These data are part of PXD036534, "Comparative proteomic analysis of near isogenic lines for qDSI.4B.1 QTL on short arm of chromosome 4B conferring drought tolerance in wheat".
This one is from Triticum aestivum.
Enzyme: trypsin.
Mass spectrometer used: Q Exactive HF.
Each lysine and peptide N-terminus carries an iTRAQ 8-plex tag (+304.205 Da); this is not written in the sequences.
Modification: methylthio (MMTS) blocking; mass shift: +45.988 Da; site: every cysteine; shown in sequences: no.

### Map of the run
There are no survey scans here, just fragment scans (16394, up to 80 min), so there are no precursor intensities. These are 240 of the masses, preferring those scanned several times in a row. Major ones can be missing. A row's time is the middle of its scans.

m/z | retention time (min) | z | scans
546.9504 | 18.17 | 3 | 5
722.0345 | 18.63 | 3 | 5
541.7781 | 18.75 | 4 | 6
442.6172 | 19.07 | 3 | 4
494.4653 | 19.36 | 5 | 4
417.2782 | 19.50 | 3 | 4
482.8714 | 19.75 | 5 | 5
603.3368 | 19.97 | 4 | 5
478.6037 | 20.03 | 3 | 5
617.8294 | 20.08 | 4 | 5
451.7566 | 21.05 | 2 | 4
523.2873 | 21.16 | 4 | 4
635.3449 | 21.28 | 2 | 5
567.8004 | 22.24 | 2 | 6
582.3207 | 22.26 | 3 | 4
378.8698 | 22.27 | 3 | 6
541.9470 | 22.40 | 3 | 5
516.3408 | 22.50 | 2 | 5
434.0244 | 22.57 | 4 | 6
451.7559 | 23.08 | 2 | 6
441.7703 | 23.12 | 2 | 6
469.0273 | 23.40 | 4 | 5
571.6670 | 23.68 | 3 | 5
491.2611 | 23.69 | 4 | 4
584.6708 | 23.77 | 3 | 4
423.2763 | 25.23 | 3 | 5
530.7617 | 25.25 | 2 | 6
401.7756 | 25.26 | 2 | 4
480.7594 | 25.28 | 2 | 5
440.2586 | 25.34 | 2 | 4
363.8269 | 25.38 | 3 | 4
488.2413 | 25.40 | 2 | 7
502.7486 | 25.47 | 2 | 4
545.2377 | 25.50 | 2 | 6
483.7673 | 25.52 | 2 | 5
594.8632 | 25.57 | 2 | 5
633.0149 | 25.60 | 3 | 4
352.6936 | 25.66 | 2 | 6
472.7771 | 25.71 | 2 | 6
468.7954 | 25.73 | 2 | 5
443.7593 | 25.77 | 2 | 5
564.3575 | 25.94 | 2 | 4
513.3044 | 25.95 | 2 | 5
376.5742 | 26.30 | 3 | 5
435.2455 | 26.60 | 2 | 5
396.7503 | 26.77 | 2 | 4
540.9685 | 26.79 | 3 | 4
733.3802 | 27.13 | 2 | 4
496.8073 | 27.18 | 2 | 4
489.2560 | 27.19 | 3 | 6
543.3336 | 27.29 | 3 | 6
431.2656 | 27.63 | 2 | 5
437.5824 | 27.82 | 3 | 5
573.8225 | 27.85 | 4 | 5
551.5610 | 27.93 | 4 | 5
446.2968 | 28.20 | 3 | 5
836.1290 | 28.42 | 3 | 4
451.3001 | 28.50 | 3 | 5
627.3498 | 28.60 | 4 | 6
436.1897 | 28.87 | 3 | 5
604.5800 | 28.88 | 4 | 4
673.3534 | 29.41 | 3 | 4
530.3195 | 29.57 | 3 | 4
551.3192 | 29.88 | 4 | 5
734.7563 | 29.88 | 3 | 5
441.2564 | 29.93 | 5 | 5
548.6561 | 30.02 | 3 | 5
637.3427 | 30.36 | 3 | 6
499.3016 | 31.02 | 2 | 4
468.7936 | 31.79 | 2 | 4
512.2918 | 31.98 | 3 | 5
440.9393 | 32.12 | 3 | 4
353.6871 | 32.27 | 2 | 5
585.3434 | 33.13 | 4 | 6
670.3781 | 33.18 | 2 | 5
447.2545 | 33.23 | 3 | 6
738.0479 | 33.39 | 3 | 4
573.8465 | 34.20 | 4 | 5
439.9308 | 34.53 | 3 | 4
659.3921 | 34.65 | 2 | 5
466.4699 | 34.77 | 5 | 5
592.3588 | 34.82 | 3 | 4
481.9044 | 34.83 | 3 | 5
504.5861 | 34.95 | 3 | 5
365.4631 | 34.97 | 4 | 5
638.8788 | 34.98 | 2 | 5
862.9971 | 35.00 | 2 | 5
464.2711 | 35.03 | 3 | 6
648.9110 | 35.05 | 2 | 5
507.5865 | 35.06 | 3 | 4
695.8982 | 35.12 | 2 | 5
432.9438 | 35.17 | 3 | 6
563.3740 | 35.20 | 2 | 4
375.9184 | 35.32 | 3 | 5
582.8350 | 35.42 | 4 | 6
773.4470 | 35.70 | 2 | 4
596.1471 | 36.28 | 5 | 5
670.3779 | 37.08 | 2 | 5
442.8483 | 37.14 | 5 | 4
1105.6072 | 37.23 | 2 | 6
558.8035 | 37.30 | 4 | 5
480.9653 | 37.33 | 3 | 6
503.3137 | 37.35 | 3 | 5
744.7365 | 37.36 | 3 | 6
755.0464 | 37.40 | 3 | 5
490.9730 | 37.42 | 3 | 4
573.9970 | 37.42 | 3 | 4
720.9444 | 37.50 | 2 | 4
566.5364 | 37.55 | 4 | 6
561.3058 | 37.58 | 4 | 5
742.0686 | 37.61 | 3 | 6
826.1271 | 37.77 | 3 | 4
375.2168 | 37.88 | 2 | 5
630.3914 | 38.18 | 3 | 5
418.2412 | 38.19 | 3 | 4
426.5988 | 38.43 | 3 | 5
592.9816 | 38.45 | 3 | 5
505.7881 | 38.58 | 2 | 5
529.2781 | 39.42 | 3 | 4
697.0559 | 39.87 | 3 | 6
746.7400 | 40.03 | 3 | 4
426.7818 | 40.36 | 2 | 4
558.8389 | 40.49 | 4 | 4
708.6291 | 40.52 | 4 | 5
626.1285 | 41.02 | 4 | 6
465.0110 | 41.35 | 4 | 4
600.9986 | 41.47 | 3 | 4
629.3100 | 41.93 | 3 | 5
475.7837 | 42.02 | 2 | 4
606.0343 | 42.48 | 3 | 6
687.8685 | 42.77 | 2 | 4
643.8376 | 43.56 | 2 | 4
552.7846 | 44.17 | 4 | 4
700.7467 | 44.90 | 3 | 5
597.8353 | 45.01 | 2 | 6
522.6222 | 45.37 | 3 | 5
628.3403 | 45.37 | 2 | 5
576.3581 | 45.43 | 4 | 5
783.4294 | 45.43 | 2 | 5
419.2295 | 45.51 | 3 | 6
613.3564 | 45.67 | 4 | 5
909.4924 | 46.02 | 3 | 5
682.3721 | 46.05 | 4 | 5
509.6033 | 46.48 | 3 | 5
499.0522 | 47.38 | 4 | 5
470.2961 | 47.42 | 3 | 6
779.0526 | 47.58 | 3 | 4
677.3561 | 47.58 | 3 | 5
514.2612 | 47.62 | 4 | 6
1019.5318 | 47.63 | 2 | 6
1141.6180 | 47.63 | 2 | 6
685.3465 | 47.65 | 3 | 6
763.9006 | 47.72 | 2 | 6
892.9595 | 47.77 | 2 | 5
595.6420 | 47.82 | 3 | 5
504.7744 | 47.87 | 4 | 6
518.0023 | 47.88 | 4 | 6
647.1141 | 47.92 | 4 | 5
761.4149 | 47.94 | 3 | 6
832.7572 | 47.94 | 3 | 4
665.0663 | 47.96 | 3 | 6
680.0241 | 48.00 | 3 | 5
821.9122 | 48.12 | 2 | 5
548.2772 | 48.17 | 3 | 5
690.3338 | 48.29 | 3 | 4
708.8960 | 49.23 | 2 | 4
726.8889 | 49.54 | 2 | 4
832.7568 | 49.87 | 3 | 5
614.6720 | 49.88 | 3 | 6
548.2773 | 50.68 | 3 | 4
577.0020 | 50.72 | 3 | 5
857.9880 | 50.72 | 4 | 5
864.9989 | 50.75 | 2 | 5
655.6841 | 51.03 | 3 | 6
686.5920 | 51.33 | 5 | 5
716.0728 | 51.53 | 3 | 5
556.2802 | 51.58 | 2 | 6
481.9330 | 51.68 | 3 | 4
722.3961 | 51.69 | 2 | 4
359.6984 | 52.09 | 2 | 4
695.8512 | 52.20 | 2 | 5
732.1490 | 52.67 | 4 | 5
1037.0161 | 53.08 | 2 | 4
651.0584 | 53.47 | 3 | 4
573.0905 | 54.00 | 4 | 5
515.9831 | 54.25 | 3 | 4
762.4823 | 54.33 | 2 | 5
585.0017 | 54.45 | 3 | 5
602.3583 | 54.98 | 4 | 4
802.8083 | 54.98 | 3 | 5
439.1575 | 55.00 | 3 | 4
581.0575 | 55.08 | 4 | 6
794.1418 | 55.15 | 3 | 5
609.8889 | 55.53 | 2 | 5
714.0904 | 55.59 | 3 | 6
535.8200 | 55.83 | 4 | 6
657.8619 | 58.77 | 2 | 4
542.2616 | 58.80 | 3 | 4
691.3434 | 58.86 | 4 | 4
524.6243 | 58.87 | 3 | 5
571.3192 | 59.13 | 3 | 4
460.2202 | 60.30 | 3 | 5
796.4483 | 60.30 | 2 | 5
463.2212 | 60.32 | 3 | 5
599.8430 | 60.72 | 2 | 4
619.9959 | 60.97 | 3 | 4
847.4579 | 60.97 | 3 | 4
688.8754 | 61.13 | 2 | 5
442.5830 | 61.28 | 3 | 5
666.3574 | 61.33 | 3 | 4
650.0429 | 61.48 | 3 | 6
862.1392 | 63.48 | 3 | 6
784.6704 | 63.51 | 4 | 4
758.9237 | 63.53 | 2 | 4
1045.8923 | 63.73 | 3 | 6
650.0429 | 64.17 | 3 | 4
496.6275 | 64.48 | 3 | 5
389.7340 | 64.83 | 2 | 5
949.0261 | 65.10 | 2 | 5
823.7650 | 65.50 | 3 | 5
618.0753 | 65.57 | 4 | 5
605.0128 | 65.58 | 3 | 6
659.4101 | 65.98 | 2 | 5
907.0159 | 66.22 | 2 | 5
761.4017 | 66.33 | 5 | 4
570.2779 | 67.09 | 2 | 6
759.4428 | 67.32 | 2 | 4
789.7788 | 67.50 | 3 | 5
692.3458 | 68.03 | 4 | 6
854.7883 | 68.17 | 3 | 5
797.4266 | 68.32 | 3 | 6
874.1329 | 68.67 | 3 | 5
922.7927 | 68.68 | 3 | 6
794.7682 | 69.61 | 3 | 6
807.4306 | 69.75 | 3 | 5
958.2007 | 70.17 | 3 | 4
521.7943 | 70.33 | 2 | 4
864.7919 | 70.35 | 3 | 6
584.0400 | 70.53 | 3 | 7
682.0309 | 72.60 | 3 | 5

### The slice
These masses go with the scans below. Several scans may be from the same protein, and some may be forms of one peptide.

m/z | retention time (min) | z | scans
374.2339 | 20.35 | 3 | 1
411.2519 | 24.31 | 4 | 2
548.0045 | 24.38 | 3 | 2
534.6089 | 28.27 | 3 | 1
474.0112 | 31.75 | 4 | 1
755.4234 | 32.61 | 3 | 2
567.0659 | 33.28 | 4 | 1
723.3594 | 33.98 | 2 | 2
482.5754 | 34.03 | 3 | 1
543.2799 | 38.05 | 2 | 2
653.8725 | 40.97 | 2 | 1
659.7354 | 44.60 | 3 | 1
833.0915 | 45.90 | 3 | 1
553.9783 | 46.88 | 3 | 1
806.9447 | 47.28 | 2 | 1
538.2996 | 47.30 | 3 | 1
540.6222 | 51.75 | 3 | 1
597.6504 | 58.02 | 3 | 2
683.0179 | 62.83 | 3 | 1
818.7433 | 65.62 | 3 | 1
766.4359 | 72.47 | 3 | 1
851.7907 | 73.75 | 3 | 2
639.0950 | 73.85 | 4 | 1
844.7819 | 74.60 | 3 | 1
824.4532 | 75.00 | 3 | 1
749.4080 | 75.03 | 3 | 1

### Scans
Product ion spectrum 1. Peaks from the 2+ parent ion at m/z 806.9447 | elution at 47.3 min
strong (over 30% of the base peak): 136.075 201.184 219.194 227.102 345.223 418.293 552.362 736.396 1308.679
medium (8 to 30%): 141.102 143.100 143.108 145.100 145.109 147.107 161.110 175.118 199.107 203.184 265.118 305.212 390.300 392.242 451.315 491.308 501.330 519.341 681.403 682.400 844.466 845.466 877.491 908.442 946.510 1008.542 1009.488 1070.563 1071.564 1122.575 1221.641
Putative peptide: SVITGDVYEGIR
How sure: secure, 99%
Lower-ranked matches: -
Ions assigned: y1 at 175.118, y3 at 345.223, y6 at 736.396, y8 at 908.442, y9 at 1009.488, y10 at 1122.575, y11 at 1221.641, b1 at 392.242, b2 at 491.308, b6 at 877.491, imm(Y) at 136.075, intact tag at 305.212

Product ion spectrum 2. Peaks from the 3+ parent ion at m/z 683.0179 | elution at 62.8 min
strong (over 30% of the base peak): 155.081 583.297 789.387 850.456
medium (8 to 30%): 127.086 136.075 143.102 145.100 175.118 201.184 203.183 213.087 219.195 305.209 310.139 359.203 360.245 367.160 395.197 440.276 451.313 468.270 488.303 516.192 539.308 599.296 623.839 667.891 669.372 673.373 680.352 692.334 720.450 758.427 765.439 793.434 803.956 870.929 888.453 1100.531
Putative peptide: YDPIGPPDVPGFEPSR
How sure: secure, 99%
Lower-ranked matches: -
Ions assigned: y1 at 175.118, y3 at 359.203, y6 at 692.334, y7 at 789.387, y7^2 at 395.197, y8 at 888.453, y10 at 1100.531, y11^2 at 599.296, b1 at 468.270, b2 at 583.297, b3 at 680.352, b4 at 793.434, b5 at 850.456, a1 at 440.276, a4 at 765.439, internal-GP-CO at 127.086, internal-GP at 155.081, internal-DP at 213.087, internal-PPD at 310.139, internal-GPPD at 367.160, imm(Y) at 136.075, intact tag at 305.209

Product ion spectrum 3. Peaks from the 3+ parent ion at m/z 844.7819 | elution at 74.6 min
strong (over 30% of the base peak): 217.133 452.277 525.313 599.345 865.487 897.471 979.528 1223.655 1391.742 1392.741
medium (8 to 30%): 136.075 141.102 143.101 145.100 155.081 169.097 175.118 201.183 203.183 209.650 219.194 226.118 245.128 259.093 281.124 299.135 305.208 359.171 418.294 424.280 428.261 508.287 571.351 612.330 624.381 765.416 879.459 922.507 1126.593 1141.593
Putative peptide: FFPSNPFPAPFGGPGSVPPGVR
How sure: secure, 99%
Lower-ranked matches: -
Ions assigned: y1 at 175.118, y4 at 428.261, y5 at 525.313, y6 at 624.381, y9 at 865.487, y10 at 922.507, y11 at 979.528, y12 at 1126.593, y13 at 1223.655, y13^2 at 612.330, y15 at 1391.742, b1 at 452.277, b2 at 599.345, b5 at 897.471, b7 at 1141.593, y5-NH3 at 508.287, b4-H2O at 765.416, b5-H2O at 879.459, a2 at 571.351, internal-PA-CO at 141.102, internal-GP at 155.081, internal-PA at 169.097, internal-FP-CO at 217.133, internal-FP at 245.128, internal-PSN-H2O at 281.124, internal-PSN at 299.135, internal-NPF at 359.171, y15 M+1 at 1392.741

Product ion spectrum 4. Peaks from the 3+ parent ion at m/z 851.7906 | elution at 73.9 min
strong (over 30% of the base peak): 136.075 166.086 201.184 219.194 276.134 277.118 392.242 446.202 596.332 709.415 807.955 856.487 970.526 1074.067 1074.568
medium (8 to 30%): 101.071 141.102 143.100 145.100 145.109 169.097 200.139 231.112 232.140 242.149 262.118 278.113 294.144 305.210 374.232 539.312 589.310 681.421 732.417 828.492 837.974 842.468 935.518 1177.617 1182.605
Putative peptide: SFGLFNPDKSPAYNIQF
How sure: secure, 99%
Lower-ranked matches: -
Ions assigned: y1 at 166.086, y2 at 294.144, b1 at 392.242, b2 at 539.312, b3 at 596.332, b4 at 709.415, b5 at 856.487, b6 at 970.526, b8 at 1182.605, b9^2 at 807.955, b12^2 at 935.518, b14^2 at 1074.067, y2-H2O at 276.134, y2-NH3 at 277.118, b10-H2O^2 at 842.468, a4 at 681.421, a5 at 828.492, internal-PA-CO at 141.102, internal-PA at 169.097, internal-IQ at 242.149, internal-FN at 262.118, internal-YN at 278.113, internal-PAYN at 446.202, internal-PDKS at 732.417, imm(Q) at 101.071, imm(Y) at 136.075, intact tag at 305.210, b14^2 M+1 at 1074.568

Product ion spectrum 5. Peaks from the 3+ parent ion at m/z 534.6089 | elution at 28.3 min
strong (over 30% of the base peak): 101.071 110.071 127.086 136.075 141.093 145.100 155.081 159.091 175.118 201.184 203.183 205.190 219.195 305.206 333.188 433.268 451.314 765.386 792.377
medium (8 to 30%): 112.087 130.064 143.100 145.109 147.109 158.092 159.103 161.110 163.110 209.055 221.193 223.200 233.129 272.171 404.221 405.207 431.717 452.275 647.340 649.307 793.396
Putative peptide: WSSQPYMSRR
How sure: uncertain, 60%
Lower-ranked matches: something unlisted - uncertain, 40%
Ions assigned: y1 at 175.118, y6^2 at 405.207, y1-NH3 at 158.092, y6-NH3 at 792.377, b3-H2O at 647.340, imm(Q) at 101.071, imm(R-NH3) at 112.087, imm(Y) at 136.075, imm(W) at 159.091

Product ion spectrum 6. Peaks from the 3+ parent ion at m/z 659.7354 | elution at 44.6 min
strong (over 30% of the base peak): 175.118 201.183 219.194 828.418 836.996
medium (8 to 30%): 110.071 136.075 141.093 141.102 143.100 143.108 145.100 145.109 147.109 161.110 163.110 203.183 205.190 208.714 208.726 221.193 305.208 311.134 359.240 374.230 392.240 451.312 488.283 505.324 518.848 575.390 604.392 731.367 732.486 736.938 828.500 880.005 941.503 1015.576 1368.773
Putative peptide: SLVKLPGGEELAR
How sure: secure, 99%
Lower-ranked matches: -
Ions assigned: y1 at 175.118, y3 at 359.240, y4 at 488.283, y7 at 731.367, y8 at 828.418, y9 at 941.503, y11^2 at 736.938, b1 at 392.240, b2 at 505.324, b3 at 604.392, b4^2 at 518.848, b5^2 at 575.390

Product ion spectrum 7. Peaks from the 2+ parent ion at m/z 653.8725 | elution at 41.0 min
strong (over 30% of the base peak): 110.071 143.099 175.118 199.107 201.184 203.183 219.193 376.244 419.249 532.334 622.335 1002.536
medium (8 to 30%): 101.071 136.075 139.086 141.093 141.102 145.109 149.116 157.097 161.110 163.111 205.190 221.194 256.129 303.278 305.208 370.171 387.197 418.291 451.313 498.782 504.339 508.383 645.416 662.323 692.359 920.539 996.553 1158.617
Putative peptide: NLIFQPDR
How sure: secure, 99%
Lower-ranked matches: -
Ions assigned: y1 at 175.118, y3 at 387.197, y5 at 662.323, b1 at 419.249, b2 at 532.334, b3 at 645.416, b5 at 920.539, y3-NH3 at 370.171, a2 at 504.339, imm(Q) at 101.071, intact tag at 305.208

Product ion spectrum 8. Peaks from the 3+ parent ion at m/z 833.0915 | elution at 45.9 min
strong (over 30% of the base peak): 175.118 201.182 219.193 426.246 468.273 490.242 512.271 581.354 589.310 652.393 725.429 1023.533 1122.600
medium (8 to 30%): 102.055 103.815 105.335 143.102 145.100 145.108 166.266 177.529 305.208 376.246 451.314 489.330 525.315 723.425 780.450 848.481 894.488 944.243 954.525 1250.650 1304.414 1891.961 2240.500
Putative peptide: YIAAGNEVQGGDTQSIVPAM[Oxidation]R
How sure: secure, 99%
Lower-ranked matches: -
Ions assigned: y1 at 175.118, y4 at 490.242, y5 at 589.310, b1 at 468.273, b2 at 581.354, b3 at 652.393, b4 at 723.425, b5 at 780.450, b6 at 894.488, b7 at 1023.533, b8 at 1122.600, b9 at 1250.650, y4-CH4SO at 426.246, y7-CH4SO at 725.429, y9-CH4SO at 954.525, imm(E) at 102.055, intact tag at 305.208

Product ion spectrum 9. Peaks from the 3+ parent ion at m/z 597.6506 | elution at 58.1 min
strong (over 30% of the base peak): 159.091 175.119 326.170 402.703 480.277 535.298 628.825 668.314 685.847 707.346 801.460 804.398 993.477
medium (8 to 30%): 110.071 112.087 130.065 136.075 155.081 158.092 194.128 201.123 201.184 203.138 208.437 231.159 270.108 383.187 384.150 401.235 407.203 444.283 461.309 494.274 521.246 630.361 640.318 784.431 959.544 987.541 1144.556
Putative peptide: RWPGWPGDNVFR
How sure: secure, 99%
Lower-ranked matches: -
Ions assigned: y1 at 175.119, y4 at 535.298, y6 at 707.346, y7 at 804.398, y7^2 at 402.703, y10 at 1144.556, b1 at 461.309, b1^2 at 231.159, b4 at 801.460, b4^2 at 401.235, b5 at 987.541, b5^2 at 494.274, b8^2 at 628.825, b9^2 at 685.847, y1-NH3 at 158.092, b2-NH3 at 630.361, b4-NH3 at 784.431, a5 at 959.544, internal-PG at 155.081, internal-PGD at 270.108, internal-PGDN at 384.150, imm(R-NH3) at 112.087, imm(W) at 159.091

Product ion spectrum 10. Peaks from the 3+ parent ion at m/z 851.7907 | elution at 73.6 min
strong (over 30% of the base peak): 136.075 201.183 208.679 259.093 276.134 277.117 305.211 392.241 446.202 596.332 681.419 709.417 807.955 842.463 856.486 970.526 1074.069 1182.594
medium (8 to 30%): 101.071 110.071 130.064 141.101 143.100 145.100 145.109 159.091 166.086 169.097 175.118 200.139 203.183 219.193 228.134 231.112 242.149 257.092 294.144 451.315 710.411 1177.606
Same precursor as scan 4 and at about the same time. The peaks in common include that scan's b3, b4, b5, b6, b9^2, b14^2, y1 and y2.
Putative peptide: SFGLFNPDKSPAYNIQF
How sure: secure, 99%
Lower-ranked matches: -
Ions assigned: y1 at 166.086, y2 at 294.144, b1 at 392.241, b3 at 596.332, b4 at 709.417, b5 at 856.486, b6 at 970.526, b9^2 at 807.955, b14^2 at 1074.069, y2-H2O at 276.134, y2-NH3 at 277.117, b10-H2O^2 at 842.463, a4 at 681.419, internal-PA-CO at 141.101, internal-PA at 169.097, internal-NI-CO at 200.139, internal-NI at 228.134, internal-IQ at 242.149, internal-PAYN at 446.202, imm(Q) at 101.071, imm(Y) at 136.075, intact tag at 305.211

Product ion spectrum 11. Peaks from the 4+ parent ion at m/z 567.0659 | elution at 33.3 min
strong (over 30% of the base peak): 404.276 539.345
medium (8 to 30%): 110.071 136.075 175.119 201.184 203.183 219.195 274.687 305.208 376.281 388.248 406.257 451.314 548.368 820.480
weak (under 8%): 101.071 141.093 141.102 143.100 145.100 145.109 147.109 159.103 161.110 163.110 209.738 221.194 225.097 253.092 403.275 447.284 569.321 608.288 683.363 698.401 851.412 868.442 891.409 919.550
Putative peptide: TYNQGLIN[Deamidated]HVGGGTPK
How sure: probable, 90%
Lower-ranked matches: -
Ions assigned: y1 at 451.314, y2 at 548.368, y2^2 at 274.687, y6 at 820.480, y7 at 919.550, b1 at 406.257, b2 at 569.321, b3 at 683.363, b5 at 868.442, b5-NH3 at 851.412, imm(Q) at 101.071, imm(H) at 110.071, imm(Y) at 136.075

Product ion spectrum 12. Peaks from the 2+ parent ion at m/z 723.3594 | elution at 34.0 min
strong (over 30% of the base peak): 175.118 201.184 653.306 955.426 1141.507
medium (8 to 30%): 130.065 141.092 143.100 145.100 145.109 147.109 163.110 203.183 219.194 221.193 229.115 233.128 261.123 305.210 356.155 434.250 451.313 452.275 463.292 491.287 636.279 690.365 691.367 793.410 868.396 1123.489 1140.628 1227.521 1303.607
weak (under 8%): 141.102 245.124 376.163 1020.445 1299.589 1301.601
Putative peptide: WSSQPYMSR
How sure: secure, 99%
Lower-ranked matches: -
Ions assigned: y1 at 175.118, y5 at 653.306, y7 at 868.396, y8 at 955.426, b1 at 491.287, b4 at 793.410, y2-NH3 at 245.124, y3-NH3 at 376.163, y5-NH3 at 636.279, a1 at 463.292, intact tag at 305.210

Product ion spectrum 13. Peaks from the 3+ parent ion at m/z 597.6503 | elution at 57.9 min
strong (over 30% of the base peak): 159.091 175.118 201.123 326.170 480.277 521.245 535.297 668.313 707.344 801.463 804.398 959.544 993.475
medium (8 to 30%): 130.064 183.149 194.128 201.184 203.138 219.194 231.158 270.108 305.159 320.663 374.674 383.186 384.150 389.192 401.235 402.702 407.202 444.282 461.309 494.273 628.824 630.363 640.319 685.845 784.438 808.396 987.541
The same precursor as scan 9 and at about the same time. Recurring here: that scan's b5^2, b8^2, b9^2, y1, y4, y6, y7 and y7^2.
Putative peptide: RWPGWPGDNVFR
How sure: secure, 99%
Lower-ranked matches: -
Ions assigned: y1 at 175.118, y4 at 535.297, y6 at 707.344, y7 at 804.398, y7^2 at 402.702, b1 at 461.309, b1^2 at 231.158, b4 at 801.463, b4^2 at 401.235, b5 at 987.541, b5^2 at 494.273, b8^2 at 628.824, b9^2 at 685.845, y2-NH3 at 305.159, b2-NH3 at 630.363, b4-NH3 at 784.438, a5 at 959.544, internal-PGD at 270.108, internal-PGDN at 384.150, imm(W) at 159.091

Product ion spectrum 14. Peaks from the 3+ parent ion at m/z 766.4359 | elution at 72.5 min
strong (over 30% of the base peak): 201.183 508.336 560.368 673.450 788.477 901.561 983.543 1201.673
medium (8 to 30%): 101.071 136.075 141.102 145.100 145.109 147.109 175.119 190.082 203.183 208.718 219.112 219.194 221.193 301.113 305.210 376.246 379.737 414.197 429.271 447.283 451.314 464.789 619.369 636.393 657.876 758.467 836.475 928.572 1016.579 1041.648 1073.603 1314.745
Putative peptide: AALLDIN[Deamidated]GQIFAEQGK
How sure: uncertain, 50%
Lower-ranked matches: AAILDIN[Deamidated]GQIFAEQGK - uncertain, 50%
Mass alone cannot separate the I and L versions.
Ions assigned (best match): y1 at 451.314, y2 at 508.336, y3 at 636.393, y5 at 836.475, y6 at 983.543, b1 at 376.246, b2 at 447.283, b3 at 560.368, b4 at 673.450, b5 at 788.477, b6 at 901.561, b7 at 1016.579, b8 at 1073.603, b9 at 1201.673, b10 at 1314.745, y3-NH3 at 619.369, b2-H2O at 429.271, internal-FA at 219.112, internal-N[Deamidated]GQ at 301.113, internal-IN[Deamidated]GQ at 414.197, imm(Q) at 101.071, intact tag at 305.210

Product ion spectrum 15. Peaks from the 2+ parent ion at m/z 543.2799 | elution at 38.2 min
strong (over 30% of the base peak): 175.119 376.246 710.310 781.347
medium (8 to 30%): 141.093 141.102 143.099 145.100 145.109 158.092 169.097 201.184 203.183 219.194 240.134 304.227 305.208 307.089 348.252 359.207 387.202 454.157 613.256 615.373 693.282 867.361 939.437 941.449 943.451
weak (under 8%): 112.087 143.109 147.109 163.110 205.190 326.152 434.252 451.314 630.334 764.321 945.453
Putative peptide: APAAFCR
How sure: secure, 98%
Lower-ranked matches: -
Ions assigned: y1 at 175.119, y5 at 613.256, y6 at 710.310, b1 at 376.246, b4 at 615.373, y1-NH3 at 158.092, y2-NH3 at 307.089, y3-NH3 at 454.157, y6-NH3 at 693.282, a1 at 348.252, internal-PA-CO at 141.102, internal-PA at 169.097, internal-PAA at 240.134, internal-PAAF at 387.202, imm(R-NH3) at 112.087

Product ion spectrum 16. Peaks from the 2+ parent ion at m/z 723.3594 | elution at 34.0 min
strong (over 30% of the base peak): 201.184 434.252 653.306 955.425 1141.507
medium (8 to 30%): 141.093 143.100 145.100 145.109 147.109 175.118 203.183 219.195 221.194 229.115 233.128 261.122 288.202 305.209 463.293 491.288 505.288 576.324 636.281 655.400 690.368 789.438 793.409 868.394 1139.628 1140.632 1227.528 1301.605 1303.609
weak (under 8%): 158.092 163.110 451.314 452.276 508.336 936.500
The same precursor as scan 12 and at about the same time. Shared peaks include scan 12's b1, b4, y1, y5, y7 and y8.
Putative peptide: WSSQPYMSR
How sure: secure, 99%
Lower-ranked matches: -
Ions assigned: y1 at 175.118, y5 at 653.306, y7 at 868.394, y8 at 955.425, b1 at 491.288, b4 at 793.409, y1-NH3 at 158.092, y5-NH3 at 636.281, a1 at 463.293, intact tag at 305.209

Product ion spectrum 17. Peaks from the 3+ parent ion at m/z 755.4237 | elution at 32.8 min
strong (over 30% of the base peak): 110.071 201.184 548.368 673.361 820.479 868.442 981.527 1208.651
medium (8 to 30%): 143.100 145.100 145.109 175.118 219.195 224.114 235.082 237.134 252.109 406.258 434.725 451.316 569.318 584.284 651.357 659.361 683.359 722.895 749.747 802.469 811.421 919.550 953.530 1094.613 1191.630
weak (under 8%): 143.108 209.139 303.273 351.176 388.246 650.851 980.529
Relative to scan 11, this peptide measures about 0.99 Da lighter. The peaks in common include that scan's b1, b2, b3, b5, y1, y2, y6 and y7.
Putative peptide: TYNQGLINHVGGGTPK
How sure: secure, 99%
Lower-ranked matches: -
Ions assigned: y1 at 451.316, y2 at 548.368, y6 at 820.479, y7 at 919.550, b1 at 406.258, b2 at 569.318, b3 at 683.359, b4 at 811.421, b5 at 868.442, b6 at 981.527, b7 at 1094.613, b8 at 1208.651, b9^2 at 673.361, b10^2 at 722.895, y6-H2O at 802.469, b8-NH3 at 1191.630, a6 at 953.530, precursor-NH3^3 at 749.747, internal-HV-CO at 209.139, internal-NH-CO at 224.114, internal-HV at 237.134, internal-NH at 252.109, internal-NHV at 351.176, imm(H) at 110.071

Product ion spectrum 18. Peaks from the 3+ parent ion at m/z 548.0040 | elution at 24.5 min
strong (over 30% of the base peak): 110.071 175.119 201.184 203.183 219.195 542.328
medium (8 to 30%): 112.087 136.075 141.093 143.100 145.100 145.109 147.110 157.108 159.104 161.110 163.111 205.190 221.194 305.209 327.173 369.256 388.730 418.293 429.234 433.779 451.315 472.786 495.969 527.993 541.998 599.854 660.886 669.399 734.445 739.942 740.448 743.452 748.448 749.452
Putative peptide: KEFANLRR
How sure: probable, 95%
Lower-ranked matches: -
Ions assigned: y1 at 175.119, y6^2 at 388.730, b1^2 at 369.256, b2^2 at 433.779, b5^2 at 599.854, b7^2 at 734.445, y1-H2O at 157.108, precursor-H2O^3 at 541.998, precursor-NH3^3 at 542.328, imm(R-NH3) at 112.087

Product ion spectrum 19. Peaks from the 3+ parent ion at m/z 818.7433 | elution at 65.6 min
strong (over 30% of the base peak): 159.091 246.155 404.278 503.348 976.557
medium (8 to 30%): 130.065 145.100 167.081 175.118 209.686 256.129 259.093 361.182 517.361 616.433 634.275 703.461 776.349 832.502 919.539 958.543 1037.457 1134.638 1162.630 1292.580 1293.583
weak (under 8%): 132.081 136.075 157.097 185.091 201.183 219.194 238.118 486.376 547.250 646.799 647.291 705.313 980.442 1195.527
Putative peptide: VVISESGWPSAGGFAASADN[Deamidated]AR
How sure: secure, 99%
Lower-ranked matches: -
Ions assigned: y1 at 175.118, y2 at 246.155, y3 at 361.182, y5 at 547.250, y6 at 634.275, y7 at 705.313, y8 at 776.349, y10 at 980.442, y11 at 1037.457, y13 at 1195.527, y14 at 1292.580, y14^2 at 646.799, b1 at 404.278, b2 at 503.348, b3 at 616.433, b4 at 703.461, b5 at 832.502, b6 at 919.539, b7 at 976.557, b8 at 1162.630, b7-H2O at 958.543, a8 at 1134.638, internal-PS-CO at 157.097, internal-PS-H2O at 167.081, internal-PS at 185.091, internal-PSA-H2O at 238.118, internal-PSA at 256.129, imm(W) at 159.091, y14 M+1 at 1293.583

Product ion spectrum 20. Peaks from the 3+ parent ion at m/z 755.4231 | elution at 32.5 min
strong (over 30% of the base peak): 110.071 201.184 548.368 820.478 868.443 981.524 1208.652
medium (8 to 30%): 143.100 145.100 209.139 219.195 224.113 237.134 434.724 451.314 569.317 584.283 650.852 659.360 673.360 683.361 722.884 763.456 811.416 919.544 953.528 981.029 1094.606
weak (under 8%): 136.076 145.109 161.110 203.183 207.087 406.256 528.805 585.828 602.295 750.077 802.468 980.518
Same precursor as scan 17 and at about the same time. Shared peaks include scan 17's b7, b8, b9^2, b10^2, y1, y2, y6 and y7.
Putative peptide: TYNQGLINHVGGGTPK
How sure: secure, 99%
Lower-ranked matches: -
Ions assigned: y1 at 451.314, y2 at 548.368, y5 at 763.456, y6 at 820.478, y7 at 919.544, y8^2 at 528.805, y9^2 at 585.828, b1 at 406.256, b2 at 569.317, b3 at 683.361, b4 at 811.416, b5 at 868.443, b6 at 981.524, b7 at 1094.606, b8 at 1208.652, b9^2 at 673.360, b10^2 at 722.884, y6-H2O at 802.468, a6 at 953.528, internal-HV-CO at 209.139, internal-HV at 237.134, imm(H) at 110.071, imm(Y) at 136.076

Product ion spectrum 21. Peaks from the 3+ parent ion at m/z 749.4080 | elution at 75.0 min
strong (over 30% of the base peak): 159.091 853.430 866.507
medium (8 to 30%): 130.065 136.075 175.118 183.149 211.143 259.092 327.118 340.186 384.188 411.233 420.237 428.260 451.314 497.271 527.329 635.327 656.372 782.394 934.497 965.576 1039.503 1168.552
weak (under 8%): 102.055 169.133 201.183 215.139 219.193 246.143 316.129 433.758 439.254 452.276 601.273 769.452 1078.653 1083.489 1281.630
Putative peptide: DSGAFAWEIVPIEVPVGR
How sure: secure, 99%
Lower-ranked matches: -
Ions assigned: y1 at 175.118, y4 at 428.260, y5 at 527.329, y6 at 656.372, y7 at 769.452, y8 at 866.507, y8^2 at 433.758, y9 at 965.576, y10 at 1078.653, b1 at 420.237, b4 at 635.327, b5 at 782.394, b6 at 853.430, b7 at 1039.503, b8 at 1168.552, b9 at 1281.630, y4-NH3 at 411.233, internal-PI-CO at 183.149, internal-PI at 211.143, internal-WE at 316.129, internal-PIE at 340.186, internal-EIVP at 439.254, imm(E) at 102.055, imm(W) at 159.091

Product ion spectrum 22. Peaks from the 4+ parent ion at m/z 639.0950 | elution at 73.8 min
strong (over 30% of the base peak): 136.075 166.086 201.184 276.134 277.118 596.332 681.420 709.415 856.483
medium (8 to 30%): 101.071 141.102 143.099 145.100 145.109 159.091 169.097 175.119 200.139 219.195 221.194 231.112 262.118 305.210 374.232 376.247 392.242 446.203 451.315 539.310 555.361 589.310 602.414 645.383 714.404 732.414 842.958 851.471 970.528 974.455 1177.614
Same neutral mass as scan 10, in a different charge state and at about the same time. The peaks in common include scan 10's b1, b3, b4, b5, b6 and y1.
Putative peptide: SFGLFNPDKSPAYNIQF
How sure: secure, 99%
Lower-ranked matches: -
Ions assigned: y1 at 166.086, b1 at 392.242, b2 at 539.310, b3 at 596.332, b4 at 709.415, b5 at 856.483, b6 at 970.528, b10^2 at 851.471, y2-H2O at 276.134, y2-NH3 at 277.118, b10-NH3^2 at 842.958, a4 at 681.420, internal-PA-CO at 141.102, internal-PA at 169.097, internal-FN at 262.118, internal-PAYN at 446.203, internal-PDK at 645.383, internal-PDKS at 732.414, imm(Q) at 101.071, imm(Y) at 136.075, intact tag at 305.210

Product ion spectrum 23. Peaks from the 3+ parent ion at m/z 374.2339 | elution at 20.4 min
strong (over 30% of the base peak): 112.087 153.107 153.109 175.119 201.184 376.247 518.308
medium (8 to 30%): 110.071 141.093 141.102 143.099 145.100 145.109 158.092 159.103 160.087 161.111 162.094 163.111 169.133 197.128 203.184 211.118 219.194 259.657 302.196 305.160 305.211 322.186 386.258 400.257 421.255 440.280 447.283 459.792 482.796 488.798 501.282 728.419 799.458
Putative peptide: AARPVFR
How sure: secure, 99%
Lower-ranked matches: -
Ions assigned: y1 at 175.119, y2 at 322.186, y3 at 421.255, y4 at 518.308, y4^2 at 259.657, b1 at 376.247, b2 at 447.283, b3^2 at 302.196, b5^2 at 400.257, y1-NH3 at 158.092, y2-NH3 at 305.160, y4-NH3 at 501.282, y6-NH3 at 728.419, internal-PV-CO at 169.133, internal-PV at 197.128, imm(R-NH3) at 112.087, intact tag at 305.211

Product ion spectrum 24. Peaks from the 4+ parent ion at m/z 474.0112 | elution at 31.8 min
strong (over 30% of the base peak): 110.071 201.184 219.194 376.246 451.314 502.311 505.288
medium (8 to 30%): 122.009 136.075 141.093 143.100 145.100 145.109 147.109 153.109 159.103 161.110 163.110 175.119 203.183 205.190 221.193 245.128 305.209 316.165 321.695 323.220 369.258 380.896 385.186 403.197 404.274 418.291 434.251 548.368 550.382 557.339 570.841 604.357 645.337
Putative peptide: AEVCHGERLPK
How sure: probable, 95%
Lower-ranked matches: -
Ions assigned: y1 at 451.314, y2 at 548.368, y6^2 at 502.311, y7^2 at 570.841, y7^3 at 380.896, y8^2 at 645.337, b1 at 376.246, b2 at 505.288, b3 at 604.357, imm(H) at 110.071, intact tag at 305.209

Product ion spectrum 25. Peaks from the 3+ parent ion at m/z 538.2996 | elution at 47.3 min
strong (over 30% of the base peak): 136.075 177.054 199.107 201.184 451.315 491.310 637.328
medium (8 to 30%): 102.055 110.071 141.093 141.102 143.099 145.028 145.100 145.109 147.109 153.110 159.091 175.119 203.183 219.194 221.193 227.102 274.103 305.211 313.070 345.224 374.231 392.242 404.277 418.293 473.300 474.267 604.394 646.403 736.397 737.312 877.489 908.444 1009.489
Same neutral mass as scan 1, in a different charge state and at about the same time. Recurring here: that scan's b1, b2, b6, y1, y3, y6, y8 and y9.
Putative peptide: SVITGDVYEGIR
How sure: secure, 99%
Lower-ranked matches: -
Ions assigned: y1 at 175.119, y3 at 345.224, y4 at 474.267, y5 at 637.328, y6 at 736.397, y8 at 908.444, y9 at 1009.489, b1 at 392.242, b2 at 491.310, b3 at 604.394, b6 at 877.489, b2-H2O at 473.300, internal-TGD at 274.103, imm(E) at 102.055, imm(Y) at 136.075, intact tag at 305.211

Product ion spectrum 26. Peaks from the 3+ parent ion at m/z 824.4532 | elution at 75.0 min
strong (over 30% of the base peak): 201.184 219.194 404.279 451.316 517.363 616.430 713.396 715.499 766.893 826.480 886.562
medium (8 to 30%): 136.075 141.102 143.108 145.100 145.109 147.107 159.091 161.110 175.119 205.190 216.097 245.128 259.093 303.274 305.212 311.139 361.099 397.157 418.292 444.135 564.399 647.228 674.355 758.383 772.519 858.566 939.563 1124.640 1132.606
Putative peptide: VIVVGNPCNTNALICLK
How sure: secure, 99%
Lower-ranked matches: -
Ions assigned: y1 at 451.316, y2 at 564.399, y3 at 713.396, y4 at 826.480, y5 at 939.563, y7 at 1124.640, b1 at 404.279, b2 at 517.363, b3 at 616.430, b4 at 715.499, b5 at 772.519, b6 at 886.562, b8 at 1132.606, a6 at 858.566, internal-NT at 216.097, internal-NPC at 361.099, internal-PCNTNA at 647.228, intact tag at 305.212

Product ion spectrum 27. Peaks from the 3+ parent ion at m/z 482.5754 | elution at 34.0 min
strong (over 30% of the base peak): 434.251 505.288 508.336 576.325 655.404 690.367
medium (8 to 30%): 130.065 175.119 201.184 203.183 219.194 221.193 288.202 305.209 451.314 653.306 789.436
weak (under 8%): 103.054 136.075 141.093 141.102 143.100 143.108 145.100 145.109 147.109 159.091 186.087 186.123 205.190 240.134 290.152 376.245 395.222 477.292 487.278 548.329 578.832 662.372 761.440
Putative peptide: WSSQPYMSR
How sure: probable, 90%
Lower-ranked matches: -
Ions assigned: y1 at 175.119, y5 at 653.306, imm(Y) at 136.075, imm(W) at 159.091

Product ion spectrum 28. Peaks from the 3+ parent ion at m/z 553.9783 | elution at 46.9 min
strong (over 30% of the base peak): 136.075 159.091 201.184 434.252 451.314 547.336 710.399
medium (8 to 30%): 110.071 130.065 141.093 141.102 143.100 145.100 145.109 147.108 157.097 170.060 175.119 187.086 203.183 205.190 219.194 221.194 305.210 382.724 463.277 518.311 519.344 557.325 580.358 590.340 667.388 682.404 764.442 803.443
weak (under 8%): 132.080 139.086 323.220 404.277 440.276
Putative peptide: ELYWPSEK
How sure: secure, 98%
Lower-ranked matches: -
Ions assigned: y1 at 451.314, y2 at 580.358, y3 at 667.388, y4 at 764.442, y4^2 at 382.724, b1 at 434.252, b2 at 547.336, b3 at 710.399, a2 at 519.344, a3 at 682.404, imm(Y) at 136.075, imm(W) at 159.091, intact tag at 305.210

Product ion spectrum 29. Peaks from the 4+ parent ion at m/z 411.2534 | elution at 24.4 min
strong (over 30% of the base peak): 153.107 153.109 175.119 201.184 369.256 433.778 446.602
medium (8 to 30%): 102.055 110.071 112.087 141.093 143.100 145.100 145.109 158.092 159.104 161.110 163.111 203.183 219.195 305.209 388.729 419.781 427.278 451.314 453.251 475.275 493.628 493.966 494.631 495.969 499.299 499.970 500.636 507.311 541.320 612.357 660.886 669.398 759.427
Same neutral mass as scan 18, at another charge and at about the same time. The peaks in common include that scan's b1^2, b2^2, y1 and y6^2.
Putative peptide: KEFANLRR
How sure: secure, 98%
Lower-ranked matches: -
Ions assigned: y1 at 175.119, y6^2 at 388.729, y7^2 at 453.251, b1^2 at 369.256, b2^2 at 433.778, b3^2 at 507.311, y1-NH3 at 158.092, y3-NH3 at 427.278, y4-NH3 at 541.320, y5-NH3 at 612.357, y6-NH3 at 759.427, imm(E) at 102.055, imm(R-NH3) at 112.087, intact tag at 305.209

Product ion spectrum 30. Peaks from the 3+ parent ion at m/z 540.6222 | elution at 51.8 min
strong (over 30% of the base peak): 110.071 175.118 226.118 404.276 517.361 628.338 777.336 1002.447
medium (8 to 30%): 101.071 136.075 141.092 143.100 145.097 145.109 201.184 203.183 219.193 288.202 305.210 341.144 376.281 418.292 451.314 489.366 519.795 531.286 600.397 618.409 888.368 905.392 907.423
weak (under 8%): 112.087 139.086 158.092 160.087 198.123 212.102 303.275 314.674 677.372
Putative peptide: VITPQCPNELR
How sure: secure, 99%
Lower-ranked matches: -
Ions assigned: y1 at 175.118, y2 at 288.202, y4 at 531.286, y5 at 628.338, y5^2 at 314.674, y6 at 777.336, y7 at 905.392, y8 at 1002.447, b1 at 404.276, b2 at 517.361, b3 at 618.409, y1-NH3 at 158.092, y7-NH3 at 888.368, b3-H2O at 600.397, a1 at 376.281, a2 at 489.366, internal-PQ-CO at 198.123, internal-PN at 212.102, internal-PQ at 226.118, internal-PNE at 341.144, imm(Q) at 101.071, imm(R-NH3) at 112.087, intact tag at 305.210

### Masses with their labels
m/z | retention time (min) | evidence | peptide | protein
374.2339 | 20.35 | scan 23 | AARPVFR | PI31 proteasome regulator N-terminal domain-containing protein (A0A9R1ED24)
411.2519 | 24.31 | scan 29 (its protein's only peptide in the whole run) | KEFANLRR | ATP synthase subunit d, mitochondrial (A0A9R1EUU0) (rests on one peptide)
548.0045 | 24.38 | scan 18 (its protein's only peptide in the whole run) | KEFANLRR | ATP synthase subunit d, mitochondrial (A0A9R1EUU0) (rests on one peptide)
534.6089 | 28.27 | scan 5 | WSSQPYMSRR (uncertain) | Uncharacterized protein (A0A3B6DMR8), if the peptide is right
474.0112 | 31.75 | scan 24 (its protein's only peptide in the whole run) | AEVCHGERLPK | threonine--tRNA ligase (A0A3B6QHD8) (rests on one peptide)
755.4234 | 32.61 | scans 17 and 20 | TYNQGLINHVGGGTPK | Beta-1,3-glucanase (Q4JH28)
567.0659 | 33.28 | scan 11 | TYNQGLIN[Deamidated]HVGGGTPK | Beta-1,3-glucanase (Q4JH28)
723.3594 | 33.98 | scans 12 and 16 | WSSQPYMSR | Uncharacterized protein (A0A3B6DMR8)
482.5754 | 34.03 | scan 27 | WSSQPYMSR | Uncharacterized protein (A0A3B6DMR8)
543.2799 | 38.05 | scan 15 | APAAFCR | NAD-dependent epimerase/dehydratase domain-containing protein (A0A0C4BIT2)
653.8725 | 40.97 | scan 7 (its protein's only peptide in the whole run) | NLIFQPDR | Cyanobacterial aminoacyl-tRNA synthetase CAAD domain-containing protein (A0A7H4LGG6) (rests on one peptide)
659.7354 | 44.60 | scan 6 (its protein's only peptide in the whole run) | SLVKLPGGEELAR | Anthocyanin 5-aromatic acyltransferase (A0A3B6DKY3) (rests on one peptide)
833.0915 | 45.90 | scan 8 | YIAAGNEVQGGDTQSIVPAM[Oxidation]R | Beta-1,3-glucanase (Q4JH28)
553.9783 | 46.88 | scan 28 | ELYWPSEK | NAD-dependent epimerase/dehydratase domain-containing protein (A0A0C4BIT2)
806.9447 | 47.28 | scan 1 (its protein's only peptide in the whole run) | SVITGDVYEGIR | 3-hydroxyisobutyryl-CoA hydrolase (A0A9R1JV34) (rests on one peptide)
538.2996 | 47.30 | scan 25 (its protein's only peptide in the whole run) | SVITGDVYEGIR | 3-hydroxyisobutyryl-CoA hydrolase (A0A9R1JV34) (rests on one peptide)
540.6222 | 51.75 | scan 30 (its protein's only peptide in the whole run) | VITPQCPNELR | Uncharacterized protein (A0A9R1KF91) (rests on one peptide)
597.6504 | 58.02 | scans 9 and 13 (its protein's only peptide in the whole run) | RWPGWPGDNVFR | K Homology domain-containing protein (A0A3B5ZUK8) (rests on one peptide)
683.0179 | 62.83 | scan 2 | YDPIGPPDVPGFEPSR | PI31 proteasome regulator N-terminal domain-containing protein (A0A9R1ED24)
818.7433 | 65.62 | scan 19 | VVISESGWPSAGGFAASADN[Deamidated]AR | Beta-1,3-glucanase (Q4JH28)
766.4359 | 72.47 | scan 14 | AALLDIN[Deamidated]GQIFAEQGK (I or L uncertain) | malate dehydrogenase (NADP(+)) (A0A9R1NCM3)
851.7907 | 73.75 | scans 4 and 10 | SFGLFNPDKSPAYNIQF | Beta-1,3-glucanase (Q4JH28)
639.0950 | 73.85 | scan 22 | SFGLFNPDKSPAYNIQF | Beta-1,3-glucanase (Q4JH28)
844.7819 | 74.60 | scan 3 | FFPSNPFPAPFGGPGSVPPGVR | PI31 proteasome regulator N-terminal domain-containing protein (A0A9R1ED24)
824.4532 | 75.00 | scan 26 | VIVVGNPCNTNALICLK | malate dehydrogenase (NADP(+)) (A0A9R1NCM3)
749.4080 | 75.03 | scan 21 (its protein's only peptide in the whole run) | DSGAFAWEIVPIEVPVGR | Acetyl-CoA C-acetyltransferase (A0A3B6MNW7) (rests on one peptide)

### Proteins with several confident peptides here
- Scans 2, 3 and 23: 3 peptides of PI31 proteasome regulator N-terminal domain-containing protein (CFC21_022959, A0A9R1ED24). These scans cover residues 13-19 and 232-269 of its 294 residues.
- Scans 4, 8, 10, 11, 17, 19, 20 and 22: 4 peptides of Beta-1,3-glucanase (LOC123063423, Q4JH28). These scans cover residues 116-136, 255-292 and 318-334 of its 334 residues.
- Scans 14 and 26: 2 peptides of malate dehydrogenase (NADP(+)) (CFC21_109260, A0A9R1NCM3). These scans cover residues 183-198 and 210-226 of its 431 residues.
- Scans 15 and 28: 2 peptides of NAD-dependent epimerase/dehydratase domain-containing protein (LOC123183154, A0A0C4BIT2). These scans cover residues 22-29 and 219-225 of its 378 residues.